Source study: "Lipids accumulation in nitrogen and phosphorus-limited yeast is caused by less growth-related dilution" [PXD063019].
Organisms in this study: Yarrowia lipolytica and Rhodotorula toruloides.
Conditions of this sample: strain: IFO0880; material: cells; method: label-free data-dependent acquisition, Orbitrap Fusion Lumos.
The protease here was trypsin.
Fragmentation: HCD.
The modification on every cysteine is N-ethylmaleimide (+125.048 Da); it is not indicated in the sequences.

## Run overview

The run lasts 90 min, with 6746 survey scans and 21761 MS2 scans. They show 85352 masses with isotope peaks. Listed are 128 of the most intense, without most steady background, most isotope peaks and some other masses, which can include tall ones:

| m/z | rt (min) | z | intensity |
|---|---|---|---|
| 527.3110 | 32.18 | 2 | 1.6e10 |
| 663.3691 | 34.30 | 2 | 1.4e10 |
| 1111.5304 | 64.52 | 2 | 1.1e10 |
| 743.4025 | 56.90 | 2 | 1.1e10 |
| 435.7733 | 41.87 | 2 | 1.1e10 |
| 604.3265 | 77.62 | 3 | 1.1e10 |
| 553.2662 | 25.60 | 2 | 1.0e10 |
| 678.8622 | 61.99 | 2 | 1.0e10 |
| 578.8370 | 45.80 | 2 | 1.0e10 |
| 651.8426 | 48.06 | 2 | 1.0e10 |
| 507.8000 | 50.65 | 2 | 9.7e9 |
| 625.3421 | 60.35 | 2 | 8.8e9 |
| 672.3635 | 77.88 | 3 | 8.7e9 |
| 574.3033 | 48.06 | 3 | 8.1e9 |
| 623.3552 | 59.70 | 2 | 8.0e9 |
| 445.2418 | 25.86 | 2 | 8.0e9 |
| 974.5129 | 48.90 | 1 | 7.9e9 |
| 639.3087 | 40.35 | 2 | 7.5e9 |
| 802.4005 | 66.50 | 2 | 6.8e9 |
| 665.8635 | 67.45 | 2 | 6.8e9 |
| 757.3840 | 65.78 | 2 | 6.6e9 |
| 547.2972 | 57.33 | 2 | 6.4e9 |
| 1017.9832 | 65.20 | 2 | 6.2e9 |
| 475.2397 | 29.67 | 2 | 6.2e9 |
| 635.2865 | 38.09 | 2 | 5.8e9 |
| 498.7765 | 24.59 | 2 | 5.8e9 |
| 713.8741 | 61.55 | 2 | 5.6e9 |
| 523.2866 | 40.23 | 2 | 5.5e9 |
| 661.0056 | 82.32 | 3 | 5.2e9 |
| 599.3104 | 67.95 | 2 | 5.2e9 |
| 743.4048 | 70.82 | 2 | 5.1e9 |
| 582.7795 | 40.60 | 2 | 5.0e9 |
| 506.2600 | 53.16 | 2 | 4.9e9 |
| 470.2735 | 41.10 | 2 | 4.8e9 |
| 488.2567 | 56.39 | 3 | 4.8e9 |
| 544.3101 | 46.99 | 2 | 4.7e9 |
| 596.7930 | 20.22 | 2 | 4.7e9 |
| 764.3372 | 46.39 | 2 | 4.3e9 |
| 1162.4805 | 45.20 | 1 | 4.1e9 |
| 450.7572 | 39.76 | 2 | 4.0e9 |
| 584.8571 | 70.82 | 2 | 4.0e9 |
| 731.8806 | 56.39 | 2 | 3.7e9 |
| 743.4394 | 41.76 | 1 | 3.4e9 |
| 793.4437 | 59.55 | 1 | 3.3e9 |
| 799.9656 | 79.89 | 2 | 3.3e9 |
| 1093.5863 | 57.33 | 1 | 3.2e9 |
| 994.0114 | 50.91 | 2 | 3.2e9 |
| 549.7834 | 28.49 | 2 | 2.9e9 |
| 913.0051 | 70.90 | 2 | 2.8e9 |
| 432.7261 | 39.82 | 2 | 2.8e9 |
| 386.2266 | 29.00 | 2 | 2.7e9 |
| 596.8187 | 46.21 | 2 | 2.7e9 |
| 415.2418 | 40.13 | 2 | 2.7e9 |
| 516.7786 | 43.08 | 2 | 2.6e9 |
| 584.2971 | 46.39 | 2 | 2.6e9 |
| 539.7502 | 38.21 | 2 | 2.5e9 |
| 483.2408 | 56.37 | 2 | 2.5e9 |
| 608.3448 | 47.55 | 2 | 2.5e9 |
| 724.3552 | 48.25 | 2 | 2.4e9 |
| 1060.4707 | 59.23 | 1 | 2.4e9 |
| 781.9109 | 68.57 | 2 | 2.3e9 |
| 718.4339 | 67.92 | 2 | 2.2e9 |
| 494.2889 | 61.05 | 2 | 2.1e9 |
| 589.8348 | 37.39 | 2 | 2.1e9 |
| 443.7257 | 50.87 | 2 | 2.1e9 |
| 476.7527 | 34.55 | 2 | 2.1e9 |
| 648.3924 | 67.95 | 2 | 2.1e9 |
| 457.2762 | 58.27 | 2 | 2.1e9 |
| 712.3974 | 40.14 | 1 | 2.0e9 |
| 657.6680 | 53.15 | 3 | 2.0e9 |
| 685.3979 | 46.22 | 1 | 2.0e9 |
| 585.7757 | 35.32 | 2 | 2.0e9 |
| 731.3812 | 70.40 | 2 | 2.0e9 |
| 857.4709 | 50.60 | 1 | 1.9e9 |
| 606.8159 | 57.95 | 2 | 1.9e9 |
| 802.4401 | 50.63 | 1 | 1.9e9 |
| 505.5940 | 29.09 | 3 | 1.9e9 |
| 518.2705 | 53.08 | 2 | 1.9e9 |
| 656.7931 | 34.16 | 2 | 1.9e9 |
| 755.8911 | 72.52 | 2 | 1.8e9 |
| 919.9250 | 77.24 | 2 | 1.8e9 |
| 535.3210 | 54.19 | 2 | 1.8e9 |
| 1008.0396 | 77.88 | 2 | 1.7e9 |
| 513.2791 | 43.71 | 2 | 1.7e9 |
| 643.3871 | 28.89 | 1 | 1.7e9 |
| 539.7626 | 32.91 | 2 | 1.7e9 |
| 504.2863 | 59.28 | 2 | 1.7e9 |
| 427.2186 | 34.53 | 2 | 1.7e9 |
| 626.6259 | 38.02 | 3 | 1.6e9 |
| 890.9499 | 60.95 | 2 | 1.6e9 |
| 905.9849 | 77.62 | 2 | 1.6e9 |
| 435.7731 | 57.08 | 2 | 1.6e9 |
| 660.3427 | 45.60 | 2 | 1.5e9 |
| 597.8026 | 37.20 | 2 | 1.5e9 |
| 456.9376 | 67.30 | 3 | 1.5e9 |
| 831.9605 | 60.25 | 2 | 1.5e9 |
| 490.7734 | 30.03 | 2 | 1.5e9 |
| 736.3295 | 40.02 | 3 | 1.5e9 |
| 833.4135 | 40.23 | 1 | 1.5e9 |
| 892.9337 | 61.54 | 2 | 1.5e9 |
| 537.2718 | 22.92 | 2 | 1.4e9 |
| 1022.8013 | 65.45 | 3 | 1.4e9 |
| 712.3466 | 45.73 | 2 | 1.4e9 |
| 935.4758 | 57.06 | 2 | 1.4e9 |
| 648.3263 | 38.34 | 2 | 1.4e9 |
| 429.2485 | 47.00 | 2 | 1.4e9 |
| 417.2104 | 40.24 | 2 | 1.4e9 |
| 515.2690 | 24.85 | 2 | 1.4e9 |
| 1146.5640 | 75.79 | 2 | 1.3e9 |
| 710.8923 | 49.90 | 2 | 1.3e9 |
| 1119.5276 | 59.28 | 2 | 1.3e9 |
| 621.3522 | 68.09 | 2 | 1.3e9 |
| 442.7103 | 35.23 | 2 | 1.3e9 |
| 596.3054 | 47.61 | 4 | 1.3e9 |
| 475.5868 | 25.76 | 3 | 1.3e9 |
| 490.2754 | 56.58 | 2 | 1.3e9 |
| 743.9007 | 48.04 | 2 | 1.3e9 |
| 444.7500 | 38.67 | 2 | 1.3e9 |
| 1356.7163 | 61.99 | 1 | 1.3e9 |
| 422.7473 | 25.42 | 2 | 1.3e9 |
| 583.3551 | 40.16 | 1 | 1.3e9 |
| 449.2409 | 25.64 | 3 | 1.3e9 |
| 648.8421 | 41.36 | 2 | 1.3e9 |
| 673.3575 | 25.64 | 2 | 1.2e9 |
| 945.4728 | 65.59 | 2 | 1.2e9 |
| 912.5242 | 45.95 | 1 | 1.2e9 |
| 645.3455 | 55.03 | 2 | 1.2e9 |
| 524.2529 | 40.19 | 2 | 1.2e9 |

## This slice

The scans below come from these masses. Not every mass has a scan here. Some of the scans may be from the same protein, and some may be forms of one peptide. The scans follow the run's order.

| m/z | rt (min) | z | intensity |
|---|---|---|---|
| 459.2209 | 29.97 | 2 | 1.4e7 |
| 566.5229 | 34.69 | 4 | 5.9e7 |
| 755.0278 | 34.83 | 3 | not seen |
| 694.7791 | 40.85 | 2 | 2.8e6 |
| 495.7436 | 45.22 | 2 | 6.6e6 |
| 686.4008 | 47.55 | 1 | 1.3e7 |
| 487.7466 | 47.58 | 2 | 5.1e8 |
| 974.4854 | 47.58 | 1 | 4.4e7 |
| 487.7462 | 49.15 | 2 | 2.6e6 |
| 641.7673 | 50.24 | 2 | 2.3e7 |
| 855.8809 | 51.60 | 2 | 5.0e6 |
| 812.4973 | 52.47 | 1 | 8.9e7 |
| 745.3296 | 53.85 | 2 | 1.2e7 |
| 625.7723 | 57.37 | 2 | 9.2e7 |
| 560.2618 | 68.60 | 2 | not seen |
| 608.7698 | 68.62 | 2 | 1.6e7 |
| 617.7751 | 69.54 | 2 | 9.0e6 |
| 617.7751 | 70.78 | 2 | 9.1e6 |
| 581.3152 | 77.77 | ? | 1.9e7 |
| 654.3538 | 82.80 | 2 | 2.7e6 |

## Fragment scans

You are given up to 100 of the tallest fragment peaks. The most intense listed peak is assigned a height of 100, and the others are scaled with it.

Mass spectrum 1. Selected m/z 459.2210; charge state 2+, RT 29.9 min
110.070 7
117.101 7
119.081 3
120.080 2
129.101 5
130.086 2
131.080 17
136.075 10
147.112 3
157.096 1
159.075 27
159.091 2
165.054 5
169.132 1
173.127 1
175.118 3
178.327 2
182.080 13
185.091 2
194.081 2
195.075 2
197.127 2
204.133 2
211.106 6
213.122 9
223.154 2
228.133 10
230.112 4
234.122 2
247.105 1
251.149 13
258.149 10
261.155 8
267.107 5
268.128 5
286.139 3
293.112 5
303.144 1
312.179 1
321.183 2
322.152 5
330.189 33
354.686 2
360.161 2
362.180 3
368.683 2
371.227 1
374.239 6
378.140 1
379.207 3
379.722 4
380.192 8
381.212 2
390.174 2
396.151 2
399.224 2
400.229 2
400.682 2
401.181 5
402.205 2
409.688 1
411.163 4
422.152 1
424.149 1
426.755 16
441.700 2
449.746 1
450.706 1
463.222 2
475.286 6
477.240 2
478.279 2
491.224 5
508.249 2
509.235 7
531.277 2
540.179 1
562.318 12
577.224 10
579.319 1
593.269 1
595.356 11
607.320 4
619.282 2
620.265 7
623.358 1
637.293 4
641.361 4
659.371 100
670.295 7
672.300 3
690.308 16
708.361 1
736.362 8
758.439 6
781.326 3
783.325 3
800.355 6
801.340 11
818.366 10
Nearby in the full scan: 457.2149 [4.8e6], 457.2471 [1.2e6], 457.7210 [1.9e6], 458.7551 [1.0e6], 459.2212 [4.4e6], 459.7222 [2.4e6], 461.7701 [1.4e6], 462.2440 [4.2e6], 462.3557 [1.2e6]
Possible identities:
1. VQLHEEY	99%
Source protein: Pyruvate dehydrogenase E1 component subunit alpha (RHTO0S_18e00540g, A0A061BKJ2)
Marked peaks:
H immonium: 110.07
Y immonium: 136.08
y1: 182.08
b2-17: 211.11
b2: 228.13
y2-18: 293.11
internal LHE-18: 362.18
b6^2+: 368.68
internal HEE-18: 378.14
internal QLH: 379.21
internal LHE: 380.19
internal HEE: 396.15
y6-18^2+: 400.68
y6^2+: 409.69
y3-18: 422.15
p-17^2+: 450.71
b4: 478.28
internal QLHE: 508.25
internal LHEE: 509.24
y4: 577.22
b5: 607.32
y5-18: 672.30
y5: 690.31
b6: 736.36
y6-18: 800.36
y6-17: 801.34
y6: 818.37

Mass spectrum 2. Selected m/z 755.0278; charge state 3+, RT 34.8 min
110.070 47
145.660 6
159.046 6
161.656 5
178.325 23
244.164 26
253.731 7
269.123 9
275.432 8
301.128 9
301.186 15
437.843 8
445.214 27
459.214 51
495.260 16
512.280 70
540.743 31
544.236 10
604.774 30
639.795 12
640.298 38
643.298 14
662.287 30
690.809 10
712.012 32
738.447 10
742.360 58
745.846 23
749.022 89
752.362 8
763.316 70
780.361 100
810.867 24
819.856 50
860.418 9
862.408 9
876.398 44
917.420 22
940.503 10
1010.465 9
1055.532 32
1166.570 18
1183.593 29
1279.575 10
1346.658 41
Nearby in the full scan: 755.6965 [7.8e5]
Possible identities:
1. EREEVHHYQDSDLLPNGPK	99%
Source protein: Pyruvate dehydrogenase E1 component subunit alpha (RHTO0S_18e00540g, A0A061BKJ2)
Marked peaks:
H immonium: 110.07
y2: 244.16
b2-17: 269.12
internal HY: 301.13
y3: 301.19
b7^2+: 459.21
y5-17: 495.26
y5: 512.28
b8^2+: 540.74
b4: 544.24
b9^2+: 604.77
b5: 643.30
b10^2+: 662.29
y18^3+: 712.01
y7: 738.45
y13^2+: 742.36
p-18^3+: 749.02
a6: 752.36
b12^2+: 763.32
b6: 780.36
b13^2+: 819.86
y15^2+: 860.42
b14^2+: 876.40
b7: 917.42
y9: 940.50
b17^2+: 1010.47
y10: 1055.53
y11-17: 1166.57
y11: 1183.59
y12: 1346.66

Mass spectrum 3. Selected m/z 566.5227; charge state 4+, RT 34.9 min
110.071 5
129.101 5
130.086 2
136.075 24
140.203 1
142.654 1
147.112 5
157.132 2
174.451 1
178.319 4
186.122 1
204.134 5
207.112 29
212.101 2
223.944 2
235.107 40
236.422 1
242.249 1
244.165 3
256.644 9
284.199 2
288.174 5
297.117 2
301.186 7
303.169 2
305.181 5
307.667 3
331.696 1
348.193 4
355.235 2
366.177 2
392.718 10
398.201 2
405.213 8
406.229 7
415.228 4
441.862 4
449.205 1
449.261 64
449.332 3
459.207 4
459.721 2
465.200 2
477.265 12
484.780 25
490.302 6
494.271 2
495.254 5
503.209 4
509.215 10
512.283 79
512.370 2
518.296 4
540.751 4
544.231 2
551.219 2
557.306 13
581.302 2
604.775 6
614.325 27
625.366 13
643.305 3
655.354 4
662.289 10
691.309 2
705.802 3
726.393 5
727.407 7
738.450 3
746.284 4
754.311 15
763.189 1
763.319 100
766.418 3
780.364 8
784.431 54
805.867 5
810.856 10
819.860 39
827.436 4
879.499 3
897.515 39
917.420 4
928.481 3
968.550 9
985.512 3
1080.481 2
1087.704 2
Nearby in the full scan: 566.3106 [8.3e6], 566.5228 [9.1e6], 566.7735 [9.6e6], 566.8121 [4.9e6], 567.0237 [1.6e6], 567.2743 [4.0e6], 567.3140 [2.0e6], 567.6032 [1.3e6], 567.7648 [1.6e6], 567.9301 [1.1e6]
Same neutral mass as scan 2, in a different charge state and at about the same time. Recurring here: scan 2's b9^2+, b10^2+, b12^2+, b13^2+, y2, y3, y5 and y7.
Possible identities:
1. EREEVHHYQDSDLLPNGPK	99%
Source protein: Pyruvate dehydrogenase E1 component subunit alpha (RHTO0S_18e00540g, A0A061BKJ2)
Marked peaks:
H immonium: 110.07
y1-18: 129.10
y1-17: 130.09
Y immonium: 136.08
y1: 147.11
internal PN: 212.10
y2: 244.17
y5^2+: 256.64
y3: 301.19
internal EVH: 366.18
y4-17: 398.20
y4: 415.23
b10^3+: 441.86
y5-17: 495.25
b12^3+: 509.22
y5: 512.28
b8^2+: 540.75
b4: 544.23
b9^2+: 604.78
y6: 625.37
b5: 643.31
b10^2+: 662.29
b11^2+: 705.80
y7: 738.45
b12-18^2+: 754.31
b12^2+: 763.32
b6: 780.36
b13-18^2+: 810.86
b13^2+: 819.86
b7: 917.42
b8: 1080.48
Probable co-eluting peptide: YALGLHATTGK [z=2] - y2 204.13, b2 235.11, y3 305.18, b3 348.19, b4 405.21, y4 406.23, y5 477.27, b5 518.30, y6 614.33, b6 655.35, b7 726.39, y7 727.41, y8 784.43, b8 827.44, y9 897.52, y10 968.55, b10 985.51

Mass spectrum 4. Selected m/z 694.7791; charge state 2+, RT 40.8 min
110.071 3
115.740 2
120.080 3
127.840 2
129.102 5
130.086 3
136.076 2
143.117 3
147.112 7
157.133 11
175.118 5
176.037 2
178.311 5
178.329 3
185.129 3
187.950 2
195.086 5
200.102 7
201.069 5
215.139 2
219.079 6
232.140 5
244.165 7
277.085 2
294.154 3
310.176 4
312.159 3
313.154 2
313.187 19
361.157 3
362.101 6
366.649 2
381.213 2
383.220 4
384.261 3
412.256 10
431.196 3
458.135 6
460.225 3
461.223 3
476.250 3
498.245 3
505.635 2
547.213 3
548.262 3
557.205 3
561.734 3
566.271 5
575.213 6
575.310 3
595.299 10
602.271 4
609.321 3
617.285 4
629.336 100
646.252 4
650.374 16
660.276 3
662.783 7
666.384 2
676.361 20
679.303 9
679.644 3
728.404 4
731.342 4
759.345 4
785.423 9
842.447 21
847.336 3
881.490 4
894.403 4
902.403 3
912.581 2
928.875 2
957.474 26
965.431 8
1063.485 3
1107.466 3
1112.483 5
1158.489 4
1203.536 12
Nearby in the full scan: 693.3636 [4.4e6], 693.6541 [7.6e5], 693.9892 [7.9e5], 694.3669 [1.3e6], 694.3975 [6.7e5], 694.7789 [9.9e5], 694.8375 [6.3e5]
Possible identities:
1. M(+15.99)EM(+15.99)ACDQLYK	90%
Source protein: Pyruvate dehydrogenase E1 component subunit alpha (RHTO0S_18e00540g, A0A061BKJ2)
Marked peaks:
y1-18: 129.10
y1-17: 130.09
Y immonium: 136.08
y1: 147.11
b2: 277.09
y2: 310.18
p-64^2+: 662.78
y6: 894.40
y7: 965.43
y8: 1112.48

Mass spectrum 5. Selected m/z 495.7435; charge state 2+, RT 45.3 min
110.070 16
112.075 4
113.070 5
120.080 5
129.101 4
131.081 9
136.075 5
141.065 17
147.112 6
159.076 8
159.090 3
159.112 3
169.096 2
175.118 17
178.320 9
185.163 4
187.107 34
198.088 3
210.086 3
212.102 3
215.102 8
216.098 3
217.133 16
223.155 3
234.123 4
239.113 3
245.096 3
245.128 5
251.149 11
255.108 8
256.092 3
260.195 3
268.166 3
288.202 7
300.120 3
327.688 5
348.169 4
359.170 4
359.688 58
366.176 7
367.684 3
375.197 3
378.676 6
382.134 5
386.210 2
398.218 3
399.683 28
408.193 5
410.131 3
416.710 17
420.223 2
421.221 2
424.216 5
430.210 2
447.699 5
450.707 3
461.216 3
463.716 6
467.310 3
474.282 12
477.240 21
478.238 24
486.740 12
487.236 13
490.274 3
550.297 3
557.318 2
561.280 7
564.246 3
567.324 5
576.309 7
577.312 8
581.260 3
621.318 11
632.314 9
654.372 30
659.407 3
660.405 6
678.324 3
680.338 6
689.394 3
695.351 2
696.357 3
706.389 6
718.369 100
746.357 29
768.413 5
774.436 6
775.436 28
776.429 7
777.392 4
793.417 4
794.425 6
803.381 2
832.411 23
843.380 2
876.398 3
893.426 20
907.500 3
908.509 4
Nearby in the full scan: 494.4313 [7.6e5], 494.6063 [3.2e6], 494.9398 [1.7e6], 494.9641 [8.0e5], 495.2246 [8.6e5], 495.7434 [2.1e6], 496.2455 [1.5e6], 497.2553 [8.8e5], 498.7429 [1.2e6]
Possible identities:
1. GTNPM(+15.99)WLR	99%
Source protein: Pyruvate dehydrogenase E1 component subunit alpha (RHTO0S_18e00540g, A0A061BKJ2)
Marked peaks:
a2: 131.08
b2-18: 141.07
b2: 159.08
W immonium: 159.09
y1: 175.12
b3-18: 255.11
b3-17: 256.09
y2: 288.20
y5-64^2+: 327.69
y5^2+: 359.69
y6-17^2+: 408.19
y6^2+: 416.71
y3: 474.28
p-18^2+: 486.74
p-17^2+: 487.24
y4-64: 557.32
y4: 621.32
y5-64: 654.37
y5: 718.37
y6-64: 768.41
y6: 832.41
Probable co-eluting peptide: QSVHEIVLVGGSTR [z=3] - b2 216.10, y5 477.24, y6 576.31, y7 689.39, b7 793.42

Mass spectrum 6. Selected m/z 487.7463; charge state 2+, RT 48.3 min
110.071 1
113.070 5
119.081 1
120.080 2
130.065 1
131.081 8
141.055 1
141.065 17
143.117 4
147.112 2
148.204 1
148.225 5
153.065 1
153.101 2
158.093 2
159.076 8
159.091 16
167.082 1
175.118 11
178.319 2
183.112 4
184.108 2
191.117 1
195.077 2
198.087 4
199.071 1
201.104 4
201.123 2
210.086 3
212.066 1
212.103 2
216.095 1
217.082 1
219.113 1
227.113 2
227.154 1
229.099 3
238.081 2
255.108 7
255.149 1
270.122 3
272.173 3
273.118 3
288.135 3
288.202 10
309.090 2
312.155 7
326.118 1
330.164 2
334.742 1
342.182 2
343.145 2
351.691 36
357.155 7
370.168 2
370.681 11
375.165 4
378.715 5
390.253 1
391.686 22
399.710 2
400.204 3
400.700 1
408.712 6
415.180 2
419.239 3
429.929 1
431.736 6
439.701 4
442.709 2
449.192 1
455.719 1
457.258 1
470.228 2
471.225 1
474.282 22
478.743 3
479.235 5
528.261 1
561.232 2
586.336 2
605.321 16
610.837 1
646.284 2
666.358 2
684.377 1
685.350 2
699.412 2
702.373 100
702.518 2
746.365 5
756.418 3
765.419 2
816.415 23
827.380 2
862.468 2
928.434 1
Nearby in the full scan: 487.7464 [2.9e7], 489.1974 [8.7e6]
Relative to scan 5, the neutral mass is about 15.99 Da lighter. The peaks in common include scan 5's b2, y1, y2 and y3. Shifted by that mass, divided by the ion's charge: scan 5's y4 to 605.32, y5 to 702.37, y5^2+ to 351.69, y6 to 816.42, y6^2+ to 408.71.
Possible identities:
1. GTNPMWLR	99%
Source protein: Pyruvate dehydrogenase E1 component subunit alpha (RHTO0S_18e00540g, A0A061BKJ2)
Marked peaks:
a2: 131.08
b2-18: 141.07
y1-17: 158.09
b2: 159.08
W immonium: 159.09
y1: 175.12
internal NP-28: 184.11
internal TN-18: 198.09
internal PM-28: 201.10
internal NP: 212.10
internal TN: 216.10
internal PM: 229.10
b3-18: 255.11
b3: 273.12
y2: 288.20
internal NPM: 343.15
y5^2+: 351.69
b4: 370.17
y6^2+: 408.71
internal PMW: 415.18
y3-17: 457.26
y3: 474.28
p-18^2+: 478.74
p-17^2+: 479.24
internal PMWL: 528.26
y4: 605.32
y5-17: 685.35
y5: 702.37
y6: 816.42

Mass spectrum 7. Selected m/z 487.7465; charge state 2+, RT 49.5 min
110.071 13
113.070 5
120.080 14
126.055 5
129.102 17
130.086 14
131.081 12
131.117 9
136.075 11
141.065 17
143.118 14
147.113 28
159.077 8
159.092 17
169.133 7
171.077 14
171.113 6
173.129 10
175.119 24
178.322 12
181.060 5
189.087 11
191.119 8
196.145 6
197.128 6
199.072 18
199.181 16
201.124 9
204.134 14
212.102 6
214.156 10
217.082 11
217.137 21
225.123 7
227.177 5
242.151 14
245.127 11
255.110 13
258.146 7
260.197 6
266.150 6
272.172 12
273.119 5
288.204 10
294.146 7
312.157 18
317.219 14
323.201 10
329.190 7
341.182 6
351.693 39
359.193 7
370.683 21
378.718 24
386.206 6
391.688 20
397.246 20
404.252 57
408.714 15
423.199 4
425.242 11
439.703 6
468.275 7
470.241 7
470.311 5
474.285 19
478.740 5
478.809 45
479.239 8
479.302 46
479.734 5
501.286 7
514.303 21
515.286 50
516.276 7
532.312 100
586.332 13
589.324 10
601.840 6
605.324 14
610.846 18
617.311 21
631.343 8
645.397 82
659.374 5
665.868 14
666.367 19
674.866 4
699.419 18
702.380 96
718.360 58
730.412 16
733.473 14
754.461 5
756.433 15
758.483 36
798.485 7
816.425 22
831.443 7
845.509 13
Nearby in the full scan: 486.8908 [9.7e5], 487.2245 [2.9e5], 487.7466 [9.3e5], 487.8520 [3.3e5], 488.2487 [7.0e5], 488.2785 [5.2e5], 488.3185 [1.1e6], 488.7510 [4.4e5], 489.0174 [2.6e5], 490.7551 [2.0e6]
The same precursor as scan 6. The peaks in common include that scan's y1, y2, y3, y4, y5, y5^2+, y6 and y6^2+.
Possible identities:
1. GTNPMWLR	99%
Source protein: Pyruvate dehydrogenase E1 component subunit alpha (RHTO0S_18e00540g, A0A061BKJ2)
Marked peaks:
a2: 131.08
b2-18: 141.07
b2: 159.08
W immonium: 159.09
y1: 175.12
a3: 245.13
b3-18: 255.11
b3: 273.12
y2: 288.20
y5^2+: 351.69
y6^2+: 408.71
y3: 474.29
p-18^2+: 478.74
p-17^2+: 479.24
y4: 605.32
y5: 702.38
y6: 816.43

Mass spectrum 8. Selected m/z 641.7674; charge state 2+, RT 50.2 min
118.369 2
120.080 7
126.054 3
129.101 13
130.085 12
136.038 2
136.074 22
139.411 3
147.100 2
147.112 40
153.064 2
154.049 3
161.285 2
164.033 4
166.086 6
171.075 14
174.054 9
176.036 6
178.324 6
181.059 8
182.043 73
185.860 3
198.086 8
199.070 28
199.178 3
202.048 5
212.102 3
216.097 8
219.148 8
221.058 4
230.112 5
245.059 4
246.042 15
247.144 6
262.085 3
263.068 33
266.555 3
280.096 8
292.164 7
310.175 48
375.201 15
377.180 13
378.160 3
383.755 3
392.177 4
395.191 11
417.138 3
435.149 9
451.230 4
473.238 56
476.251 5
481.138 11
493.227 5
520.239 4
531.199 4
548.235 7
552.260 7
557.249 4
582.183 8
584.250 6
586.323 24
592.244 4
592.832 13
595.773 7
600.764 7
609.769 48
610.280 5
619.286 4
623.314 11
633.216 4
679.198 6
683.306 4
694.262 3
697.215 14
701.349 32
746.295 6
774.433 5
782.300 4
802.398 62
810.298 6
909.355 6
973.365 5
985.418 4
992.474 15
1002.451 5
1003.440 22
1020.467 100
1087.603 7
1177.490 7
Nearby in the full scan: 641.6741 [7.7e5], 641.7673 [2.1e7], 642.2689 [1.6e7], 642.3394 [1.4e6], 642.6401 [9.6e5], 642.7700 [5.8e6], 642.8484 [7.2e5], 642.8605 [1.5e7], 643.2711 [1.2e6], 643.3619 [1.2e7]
Possible identities:
1. DM(+15.99)W(+31.99)TDIYYK	90%
Source protein: Pyruvate dehydrogenase E1 component subunit alpha (RHTO0S_18e00540g, A0A061BKJ2)
Marked peaks:
y1-18: 129.10
y1-17: 130.09
Y immonium: 136.07
y1: 147.11
b2-64: 199.07
b2-18: 245.06
b2: 263.07
y2-18: 292.16
y2: 310.18
b3-64: 417.14
internal W(+31.99)TD: 435.15
y3: 473.24
b3: 481.14
internal TDIY: 493.23
internal W(+31.99)TDI: 548.24
b4: 582.18
y8^2+: 584.25
y4: 586.32
p-64^2+: 609.77
b5-64: 633.22
b5-18: 679.20
b5: 697.22
y5: 701.35
b6-64: 746.30
a6: 782.30
y6: 802.40
b6: 810.30
b7-64: 909.36
b7: 973.37
y7-18: 1002.45
y7-17: 1003.44
y7: 1020.47

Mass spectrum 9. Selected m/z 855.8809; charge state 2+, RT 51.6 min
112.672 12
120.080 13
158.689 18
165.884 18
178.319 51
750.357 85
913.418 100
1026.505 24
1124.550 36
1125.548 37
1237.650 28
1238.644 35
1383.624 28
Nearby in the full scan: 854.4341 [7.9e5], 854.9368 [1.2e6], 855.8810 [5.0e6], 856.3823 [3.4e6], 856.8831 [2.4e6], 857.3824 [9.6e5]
Possible identities:
1. VCENNLYGMGTSAAR	90%
Source protein: Pyruvate dehydrogenase E1 component subunit alpha (RHTO0S_18e00540g, A0A061BKJ2)
Marked peaks:
y8: 750.36
y9: 913.42
y10: 1026.51
y13: 1383.62

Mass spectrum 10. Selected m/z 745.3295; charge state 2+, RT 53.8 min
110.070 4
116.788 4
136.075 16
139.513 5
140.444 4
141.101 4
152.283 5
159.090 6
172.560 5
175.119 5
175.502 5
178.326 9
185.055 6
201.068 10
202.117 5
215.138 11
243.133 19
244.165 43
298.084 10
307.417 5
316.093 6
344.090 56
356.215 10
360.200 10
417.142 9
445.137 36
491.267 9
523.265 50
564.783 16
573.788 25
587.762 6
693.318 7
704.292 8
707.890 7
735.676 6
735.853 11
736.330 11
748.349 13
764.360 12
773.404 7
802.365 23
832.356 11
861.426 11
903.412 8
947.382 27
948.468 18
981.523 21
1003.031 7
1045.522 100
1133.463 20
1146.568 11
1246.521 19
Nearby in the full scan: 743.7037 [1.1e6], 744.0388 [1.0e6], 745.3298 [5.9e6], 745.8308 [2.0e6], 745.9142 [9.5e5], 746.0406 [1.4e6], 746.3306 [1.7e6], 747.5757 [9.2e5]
Possible identities:
1. CDTPSLEM(+15.99)EVPK	99%
Source protein: Pyruvate dehydrogenase E1 component subunit alpha (RHTO0S_18e00540g, A0A061BKJ2)
Marked peaks:
a1: 201.07
internal LE-28: 215.14
internal LE: 243.13
y2: 244.17
a2: 316.09
b2: 344.09
a3: 417.14
b3: 445.14
y9-64^2+: 491.27
y9^2+: 523.27
y10-18^2+: 564.78
y10^2+: 573.79
p-18^2+: 736.33
y6: 748.35
y8: 948.47
y9-64: 981.52
y9: 1045.52
y10: 1146.57

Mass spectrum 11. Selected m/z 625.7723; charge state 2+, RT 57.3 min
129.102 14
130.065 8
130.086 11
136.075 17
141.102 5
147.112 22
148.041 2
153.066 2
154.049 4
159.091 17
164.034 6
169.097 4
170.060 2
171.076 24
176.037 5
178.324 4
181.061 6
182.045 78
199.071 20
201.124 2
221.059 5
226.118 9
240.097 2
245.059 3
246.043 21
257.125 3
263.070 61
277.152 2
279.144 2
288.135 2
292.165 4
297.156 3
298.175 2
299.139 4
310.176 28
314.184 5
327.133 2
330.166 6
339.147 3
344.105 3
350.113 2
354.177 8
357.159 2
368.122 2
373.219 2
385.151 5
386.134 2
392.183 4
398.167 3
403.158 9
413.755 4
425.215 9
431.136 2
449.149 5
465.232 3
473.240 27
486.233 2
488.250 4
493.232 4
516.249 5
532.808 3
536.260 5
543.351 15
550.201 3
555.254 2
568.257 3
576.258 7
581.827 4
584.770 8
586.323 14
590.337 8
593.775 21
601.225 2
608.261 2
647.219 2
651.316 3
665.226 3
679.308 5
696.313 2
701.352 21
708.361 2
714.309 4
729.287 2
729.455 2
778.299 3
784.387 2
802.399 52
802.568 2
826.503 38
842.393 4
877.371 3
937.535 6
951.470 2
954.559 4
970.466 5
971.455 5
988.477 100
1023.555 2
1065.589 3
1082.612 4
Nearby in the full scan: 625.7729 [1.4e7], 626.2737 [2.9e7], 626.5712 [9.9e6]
Against scan 8, the neutral mass is about 31.99 Da lighter. Recurring here: scan 8's b2, y1, y2, y3, y4, y5 and y6. Shifted by that mass: scan 8's b3 to 449.15, b4 to 550.20, b5 to 665.23, b6 to 778.30, y7 to 988.48.
Possible identities:
1. DM(+15.99)WTDIYYK	99%
Source protein: Pyruvate dehydrogenase E1 component subunit alpha (RHTO0S_18e00540g, A0A061BKJ2)
Marked peaks:
y1-18: 129.10
y1-17: 130.09
Y immonium: 136.08
y1: 147.11
W immonium: 159.09
b2-64: 199.07
b2-18: 245.06
b2: 263.07
internal IY: 277.15
internal WT: 288.14
y2-18: 292.17
internal YY-28: 299.14
y2: 310.18
internal YY: 327.13
internal TDI: 330.17
b3-64: 385.15
internal DIY: 392.18
internal WTD: 403.16
b3-18: 431.14
b3: 449.15
y3: 473.24
y7-17^2+: 486.23
internal TDIY: 493.23
internal WTDI: 516.25
y8-64^2+: 536.26
b4: 550.20
y8^2+: 568.26
y4: 586.32
p-64^2+: 593.78
b5-64: 601.23
b5-18: 647.22
b5: 665.23
y5: 701.35
b6-64: 714.31
b6: 778.30
y6-18: 784.39
y6: 802.40
b7-64: 877.37
y7-18: 970.47
y7-17: 971.46
y7: 988.48

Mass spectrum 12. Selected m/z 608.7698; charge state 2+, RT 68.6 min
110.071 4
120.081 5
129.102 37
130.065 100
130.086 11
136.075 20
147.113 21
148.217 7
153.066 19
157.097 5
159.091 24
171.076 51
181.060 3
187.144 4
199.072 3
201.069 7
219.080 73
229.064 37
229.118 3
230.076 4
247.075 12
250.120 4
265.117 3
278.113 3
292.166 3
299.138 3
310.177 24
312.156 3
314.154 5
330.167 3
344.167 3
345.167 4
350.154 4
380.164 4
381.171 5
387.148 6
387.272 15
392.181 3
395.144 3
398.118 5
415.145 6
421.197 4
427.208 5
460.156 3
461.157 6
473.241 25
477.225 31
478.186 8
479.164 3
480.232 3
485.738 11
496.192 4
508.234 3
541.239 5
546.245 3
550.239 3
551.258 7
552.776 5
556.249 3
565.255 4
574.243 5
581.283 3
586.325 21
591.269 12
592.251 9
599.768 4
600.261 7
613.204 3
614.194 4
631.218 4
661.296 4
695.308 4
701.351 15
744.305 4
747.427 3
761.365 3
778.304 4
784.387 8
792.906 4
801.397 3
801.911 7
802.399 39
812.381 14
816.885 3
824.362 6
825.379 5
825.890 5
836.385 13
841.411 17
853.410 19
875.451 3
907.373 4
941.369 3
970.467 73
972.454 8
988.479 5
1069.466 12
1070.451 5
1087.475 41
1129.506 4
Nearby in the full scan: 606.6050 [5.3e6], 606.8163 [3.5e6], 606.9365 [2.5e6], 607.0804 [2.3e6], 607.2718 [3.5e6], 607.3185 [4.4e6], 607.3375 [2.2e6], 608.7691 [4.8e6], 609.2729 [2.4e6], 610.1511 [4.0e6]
Against scan 11, the neutral mass is about 34.00 Da lighter. The peaks in common include scan 11's y1, y2, y3, y4, y5, y6 and y7. Moved by the same mass: that scan's b2 to 229.06, b3 to 415.15, b5 to 631.22, b6 to 744.31.
Possible identities:
1. D(-18.01)MWTDIYYK	75%
Source protein: Pyruvate dehydrogenase E1 component subunit alpha (RHTO0S_18e00540g, A0A061BKJ2), if the peptide is right
Marked peaks:
y1-18: 129.10
y1-17: 130.09
Y immonium: 136.08
y1: 147.11
W immonium: 159.09
a2: 201.07
b2: 229.06
y2-18: 292.17
y2: 310.18
internal TDI-18: 312.16
internal TDI: 330.17
a3: 387.15
internal DIY: 392.18
b3: 415.15
y3: 473.24
y7-18^2+: 485.74
y8-18^2+: 551.26
y4: 586.33
p-18^2+: 599.77
p-17^2+: 600.26
b5-18: 613.20
b5: 631.22
y5: 701.35
b6: 744.31
y6-18: 784.39
y6: 802.40
b7: 907.37
y7-18: 970.47
y7: 988.48

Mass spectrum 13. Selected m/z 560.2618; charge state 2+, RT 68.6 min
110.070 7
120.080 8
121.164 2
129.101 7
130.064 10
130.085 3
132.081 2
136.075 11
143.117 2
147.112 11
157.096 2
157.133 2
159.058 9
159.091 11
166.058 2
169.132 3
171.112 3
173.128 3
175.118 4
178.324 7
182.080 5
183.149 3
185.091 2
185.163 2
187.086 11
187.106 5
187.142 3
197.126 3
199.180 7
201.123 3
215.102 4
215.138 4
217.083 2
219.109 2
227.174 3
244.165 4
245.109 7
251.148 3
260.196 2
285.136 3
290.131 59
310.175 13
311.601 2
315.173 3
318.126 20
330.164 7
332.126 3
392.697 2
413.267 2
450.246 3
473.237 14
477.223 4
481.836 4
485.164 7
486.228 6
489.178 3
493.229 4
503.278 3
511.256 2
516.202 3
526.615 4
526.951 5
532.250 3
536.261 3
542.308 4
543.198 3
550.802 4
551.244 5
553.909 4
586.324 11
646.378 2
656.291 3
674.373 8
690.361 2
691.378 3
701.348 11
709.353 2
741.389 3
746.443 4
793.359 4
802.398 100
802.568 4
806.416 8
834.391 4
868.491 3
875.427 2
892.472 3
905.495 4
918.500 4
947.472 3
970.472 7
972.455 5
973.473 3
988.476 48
Compared with scan 11, this peptide measures about 131.02 Da lighter. Recurring here: scan 11's y1, y2, y3, y4, y5, y6 and y7. Shifted by that mass: scan 11's b3 to 318.13 (b2 here).
Possible identities:
1. MWTDIYYK	99%
Source protein: Pyruvate dehydrogenase E1 component subunit alpha (RHTO0S_18e00540g, A0A061BKJ2)
Marked peaks:
y1-18: 129.10
y1-17: 130.09
Y immonium: 136.08
y1: 147.11
W immonium: 159.09
internal TD: 217.08
a2: 290.13
y2: 310.18
b2: 318.13
internal TDI: 330.16
y6-18^2+: 392.70
y3: 473.24
y7-17^2+: 486.23
internal TDIY: 493.23
y4: 586.32
y5: 701.35
y6: 802.40
y7-18: 970.47
y7: 988.48

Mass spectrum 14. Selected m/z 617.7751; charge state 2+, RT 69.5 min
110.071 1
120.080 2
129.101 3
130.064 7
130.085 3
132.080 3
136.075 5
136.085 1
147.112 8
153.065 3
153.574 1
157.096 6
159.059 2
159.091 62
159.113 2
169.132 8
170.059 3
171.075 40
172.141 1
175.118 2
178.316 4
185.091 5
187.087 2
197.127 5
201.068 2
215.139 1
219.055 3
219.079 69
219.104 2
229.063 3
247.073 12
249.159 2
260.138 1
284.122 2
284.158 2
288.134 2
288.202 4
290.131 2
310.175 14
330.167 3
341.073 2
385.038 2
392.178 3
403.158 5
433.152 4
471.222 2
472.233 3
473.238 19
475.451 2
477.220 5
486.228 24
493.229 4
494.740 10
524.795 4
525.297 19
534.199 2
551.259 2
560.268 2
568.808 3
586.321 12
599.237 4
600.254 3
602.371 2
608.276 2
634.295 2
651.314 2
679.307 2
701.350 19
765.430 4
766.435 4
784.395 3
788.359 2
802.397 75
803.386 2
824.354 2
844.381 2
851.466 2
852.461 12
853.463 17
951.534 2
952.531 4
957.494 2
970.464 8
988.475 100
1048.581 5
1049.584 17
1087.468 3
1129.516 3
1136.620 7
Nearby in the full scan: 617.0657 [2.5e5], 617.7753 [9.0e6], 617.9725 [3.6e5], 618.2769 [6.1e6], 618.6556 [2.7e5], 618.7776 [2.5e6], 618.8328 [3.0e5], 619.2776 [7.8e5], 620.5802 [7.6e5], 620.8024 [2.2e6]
Against scan 11, this peptide measures about 15.99 Da lighter. Recurring here: scan 11's y1, y2, y3, y4, y5, y6 and y7. Shifted by that mass: that scan's b2 to 247.07, b3 to 433.15, b4 to 534.20.
Possible identities:
1. DMWTDIYYK	99%
Source protein: Pyruvate dehydrogenase E1 component subunit alpha (RHTO0S_18e00540g, A0A061BKJ2)
Marked peaks:
y1-18: 129.10
y1-17: 130.09
Y immonium: 136.08
y1: 147.11
W immonium: 159.09
a2: 219.08
b2-18: 229.06
b2: 247.07
internal WT-28: 260.14
internal WT: 288.13
y2: 310.18
internal TDI: 330.17
internal DIY: 392.18
internal WTD: 403.16
b3: 433.15
y3: 473.24
y7-17^2+: 486.23
internal TDIY: 493.23
y7^2+: 494.74
b4: 534.20
y8-18^2+: 551.26
y4: 586.32
y5: 701.35
y6: 802.40
y7-18: 970.46
y7: 988.48

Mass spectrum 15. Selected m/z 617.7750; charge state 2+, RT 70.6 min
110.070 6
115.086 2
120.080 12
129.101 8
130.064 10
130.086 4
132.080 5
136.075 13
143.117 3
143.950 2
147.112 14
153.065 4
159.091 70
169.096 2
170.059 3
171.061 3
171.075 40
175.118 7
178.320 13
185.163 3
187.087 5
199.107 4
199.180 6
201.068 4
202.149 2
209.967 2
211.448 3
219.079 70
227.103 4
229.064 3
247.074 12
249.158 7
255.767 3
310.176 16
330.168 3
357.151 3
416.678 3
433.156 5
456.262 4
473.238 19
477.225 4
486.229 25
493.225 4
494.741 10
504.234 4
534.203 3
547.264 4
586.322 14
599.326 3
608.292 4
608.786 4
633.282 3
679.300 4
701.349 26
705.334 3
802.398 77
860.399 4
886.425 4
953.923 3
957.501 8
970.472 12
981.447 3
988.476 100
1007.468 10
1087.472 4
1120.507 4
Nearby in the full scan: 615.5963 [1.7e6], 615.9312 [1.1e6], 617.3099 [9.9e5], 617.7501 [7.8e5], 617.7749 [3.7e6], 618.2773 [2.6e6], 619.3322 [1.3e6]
The same precursor as scan 14. The peaks in common include that scan's y1, y2, y3, y4, y5, y6, y7 and y7^2+.
Possible identities:
1. DMWTDIYYK	99%
Source protein: Pyruvate dehydrogenase E1 component subunit alpha (RHTO0S_18e00540g, A0A061BKJ2)
Marked peaks:
y1-18: 129.10
y1-17: 130.09
Y immonium: 136.08
y1: 147.11
W immonium: 159.09
a2: 219.08
b2-18: 229.06
b2: 247.07
y2: 310.18
internal TDI: 330.17
b3: 433.16
y3: 473.24
y7-17^2+: 486.23
internal TDIY: 493.23
y7^2+: 494.74
b4: 534.20
y4: 586.32
y5: 701.35
y6: 802.40
y7-18: 970.47
y7: 988.48

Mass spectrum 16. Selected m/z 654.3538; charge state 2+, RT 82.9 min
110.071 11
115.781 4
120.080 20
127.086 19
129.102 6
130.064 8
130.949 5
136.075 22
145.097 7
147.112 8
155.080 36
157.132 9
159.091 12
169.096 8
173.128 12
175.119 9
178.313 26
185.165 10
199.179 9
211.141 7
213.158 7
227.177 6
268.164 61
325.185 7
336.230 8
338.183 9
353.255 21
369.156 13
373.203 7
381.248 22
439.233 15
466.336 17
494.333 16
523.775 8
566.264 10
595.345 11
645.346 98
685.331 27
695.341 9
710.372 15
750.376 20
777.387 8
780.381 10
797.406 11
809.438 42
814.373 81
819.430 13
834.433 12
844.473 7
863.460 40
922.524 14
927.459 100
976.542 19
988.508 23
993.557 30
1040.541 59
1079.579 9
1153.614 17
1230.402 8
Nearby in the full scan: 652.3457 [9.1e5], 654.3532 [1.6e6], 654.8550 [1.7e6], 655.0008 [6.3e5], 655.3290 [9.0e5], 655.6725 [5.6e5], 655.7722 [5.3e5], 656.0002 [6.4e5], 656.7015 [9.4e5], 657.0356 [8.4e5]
Possible identities:
1. GPLLLEM(+15.99)VTYR	99%
Source protein: Pyruvate dehydrogenase E1 component subunit alpha (RHTO0S_18e00540g, A0A061BKJ2)
Marked peaks:
a2: 127.09
Y immonium: 136.08
b2: 155.08
y1: 175.12
internal PL: 211.14
b3: 268.16
y2: 338.18
a4: 353.26
b4: 381.25
y3: 439.23
a5: 466.34
b5: 494.33
p-18^2+: 645.35
y5: 685.33
y6-64: 750.38
y6: 814.37
y7-64: 863.46
y7: 927.46
y8-64: 976.54
y8: 1040.54
y9: 1153.61

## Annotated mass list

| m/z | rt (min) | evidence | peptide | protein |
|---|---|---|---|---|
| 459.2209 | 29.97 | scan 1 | VQLHEEY | Pyruvate dehydrogenase E1 component subunit alpha (A0A061BKJ2) |
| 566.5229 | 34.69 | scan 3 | EREEVHHYQDSDLLPNGPK | Pyruvate dehydrogenase E1 component subunit alpha (A0A061BKJ2) |
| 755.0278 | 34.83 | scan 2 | EREEVHHYQDSDLLPNGPK | Pyruvate dehydrogenase E1 component subunit alpha (A0A061BKJ2) |
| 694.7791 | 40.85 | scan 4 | M(+15.99)EM(+15.99)ACDQLYK | Pyruvate dehydrogenase E1 component subunit alpha (A0A061BKJ2) |
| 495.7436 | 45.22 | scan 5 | GTNPM(+15.99)WLR | Pyruvate dehydrogenase E1 component subunit alpha (A0A061BKJ2) |
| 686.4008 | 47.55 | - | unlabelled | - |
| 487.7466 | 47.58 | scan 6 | GTNPMWLR | Pyruvate dehydrogenase E1 component subunit alpha (A0A061BKJ2) |
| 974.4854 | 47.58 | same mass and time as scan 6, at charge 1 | GTNPMWLR | Pyruvate dehydrogenase E1 component subunit alpha (A0A061BKJ2) |
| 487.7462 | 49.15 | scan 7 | GTNPMWLR | Pyruvate dehydrogenase E1 component subunit alpha (A0A061BKJ2) |
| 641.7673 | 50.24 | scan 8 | DM(+15.99)W(+31.99)TDIYYK | Pyruvate dehydrogenase E1 component subunit alpha (A0A061BKJ2) |
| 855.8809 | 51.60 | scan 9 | VCENNLYGMGTSAAR | Pyruvate dehydrogenase E1 component subunit alpha (A0A061BKJ2) |
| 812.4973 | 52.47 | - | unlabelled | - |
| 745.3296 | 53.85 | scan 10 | CDTPSLEM(+15.99)EVPK | Pyruvate dehydrogenase E1 component subunit alpha (A0A061BKJ2) |
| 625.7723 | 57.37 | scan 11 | DM(+15.99)WTDIYYK | Pyruvate dehydrogenase E1 component subunit alpha (A0A061BKJ2) |
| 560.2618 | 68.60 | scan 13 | MWTDIYYK | Pyruvate dehydrogenase E1 component subunit alpha (A0A061BKJ2) |
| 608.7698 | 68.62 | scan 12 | D(-18.01)MWTDIYYK (uncertain) | Pyruvate dehydrogenase E1 component subunit alpha (A0A061BKJ2), if the peptide is right |
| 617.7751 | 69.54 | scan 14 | DMWTDIYYK | Pyruvate dehydrogenase E1 component subunit alpha (A0A061BKJ2) |
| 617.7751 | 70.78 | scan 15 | DMWTDIYYK | Pyruvate dehydrogenase E1 component subunit alpha (A0A061BKJ2) |
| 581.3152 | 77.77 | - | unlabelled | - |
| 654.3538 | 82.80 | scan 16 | GPLLLEM(+15.99)VTYR | Pyruvate dehydrogenase E1 component subunit alpha (A0A061BKJ2) |

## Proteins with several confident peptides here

- Scans 1, 2, 3, 4, 5, 6, 7, 8, 9, 10, 11, 13, 14, 15 and 16: 9 peptides of Pyruvate dehydrogenase E1 component subunit alpha (RHTO0S_18e00540g, A0A061BKJ2). These scans cover residues 44-50, 56-67, 83-92, 232-246, 289-299, 375-391 and 394-412 of its 429 residues. Scan 12 may belong here too.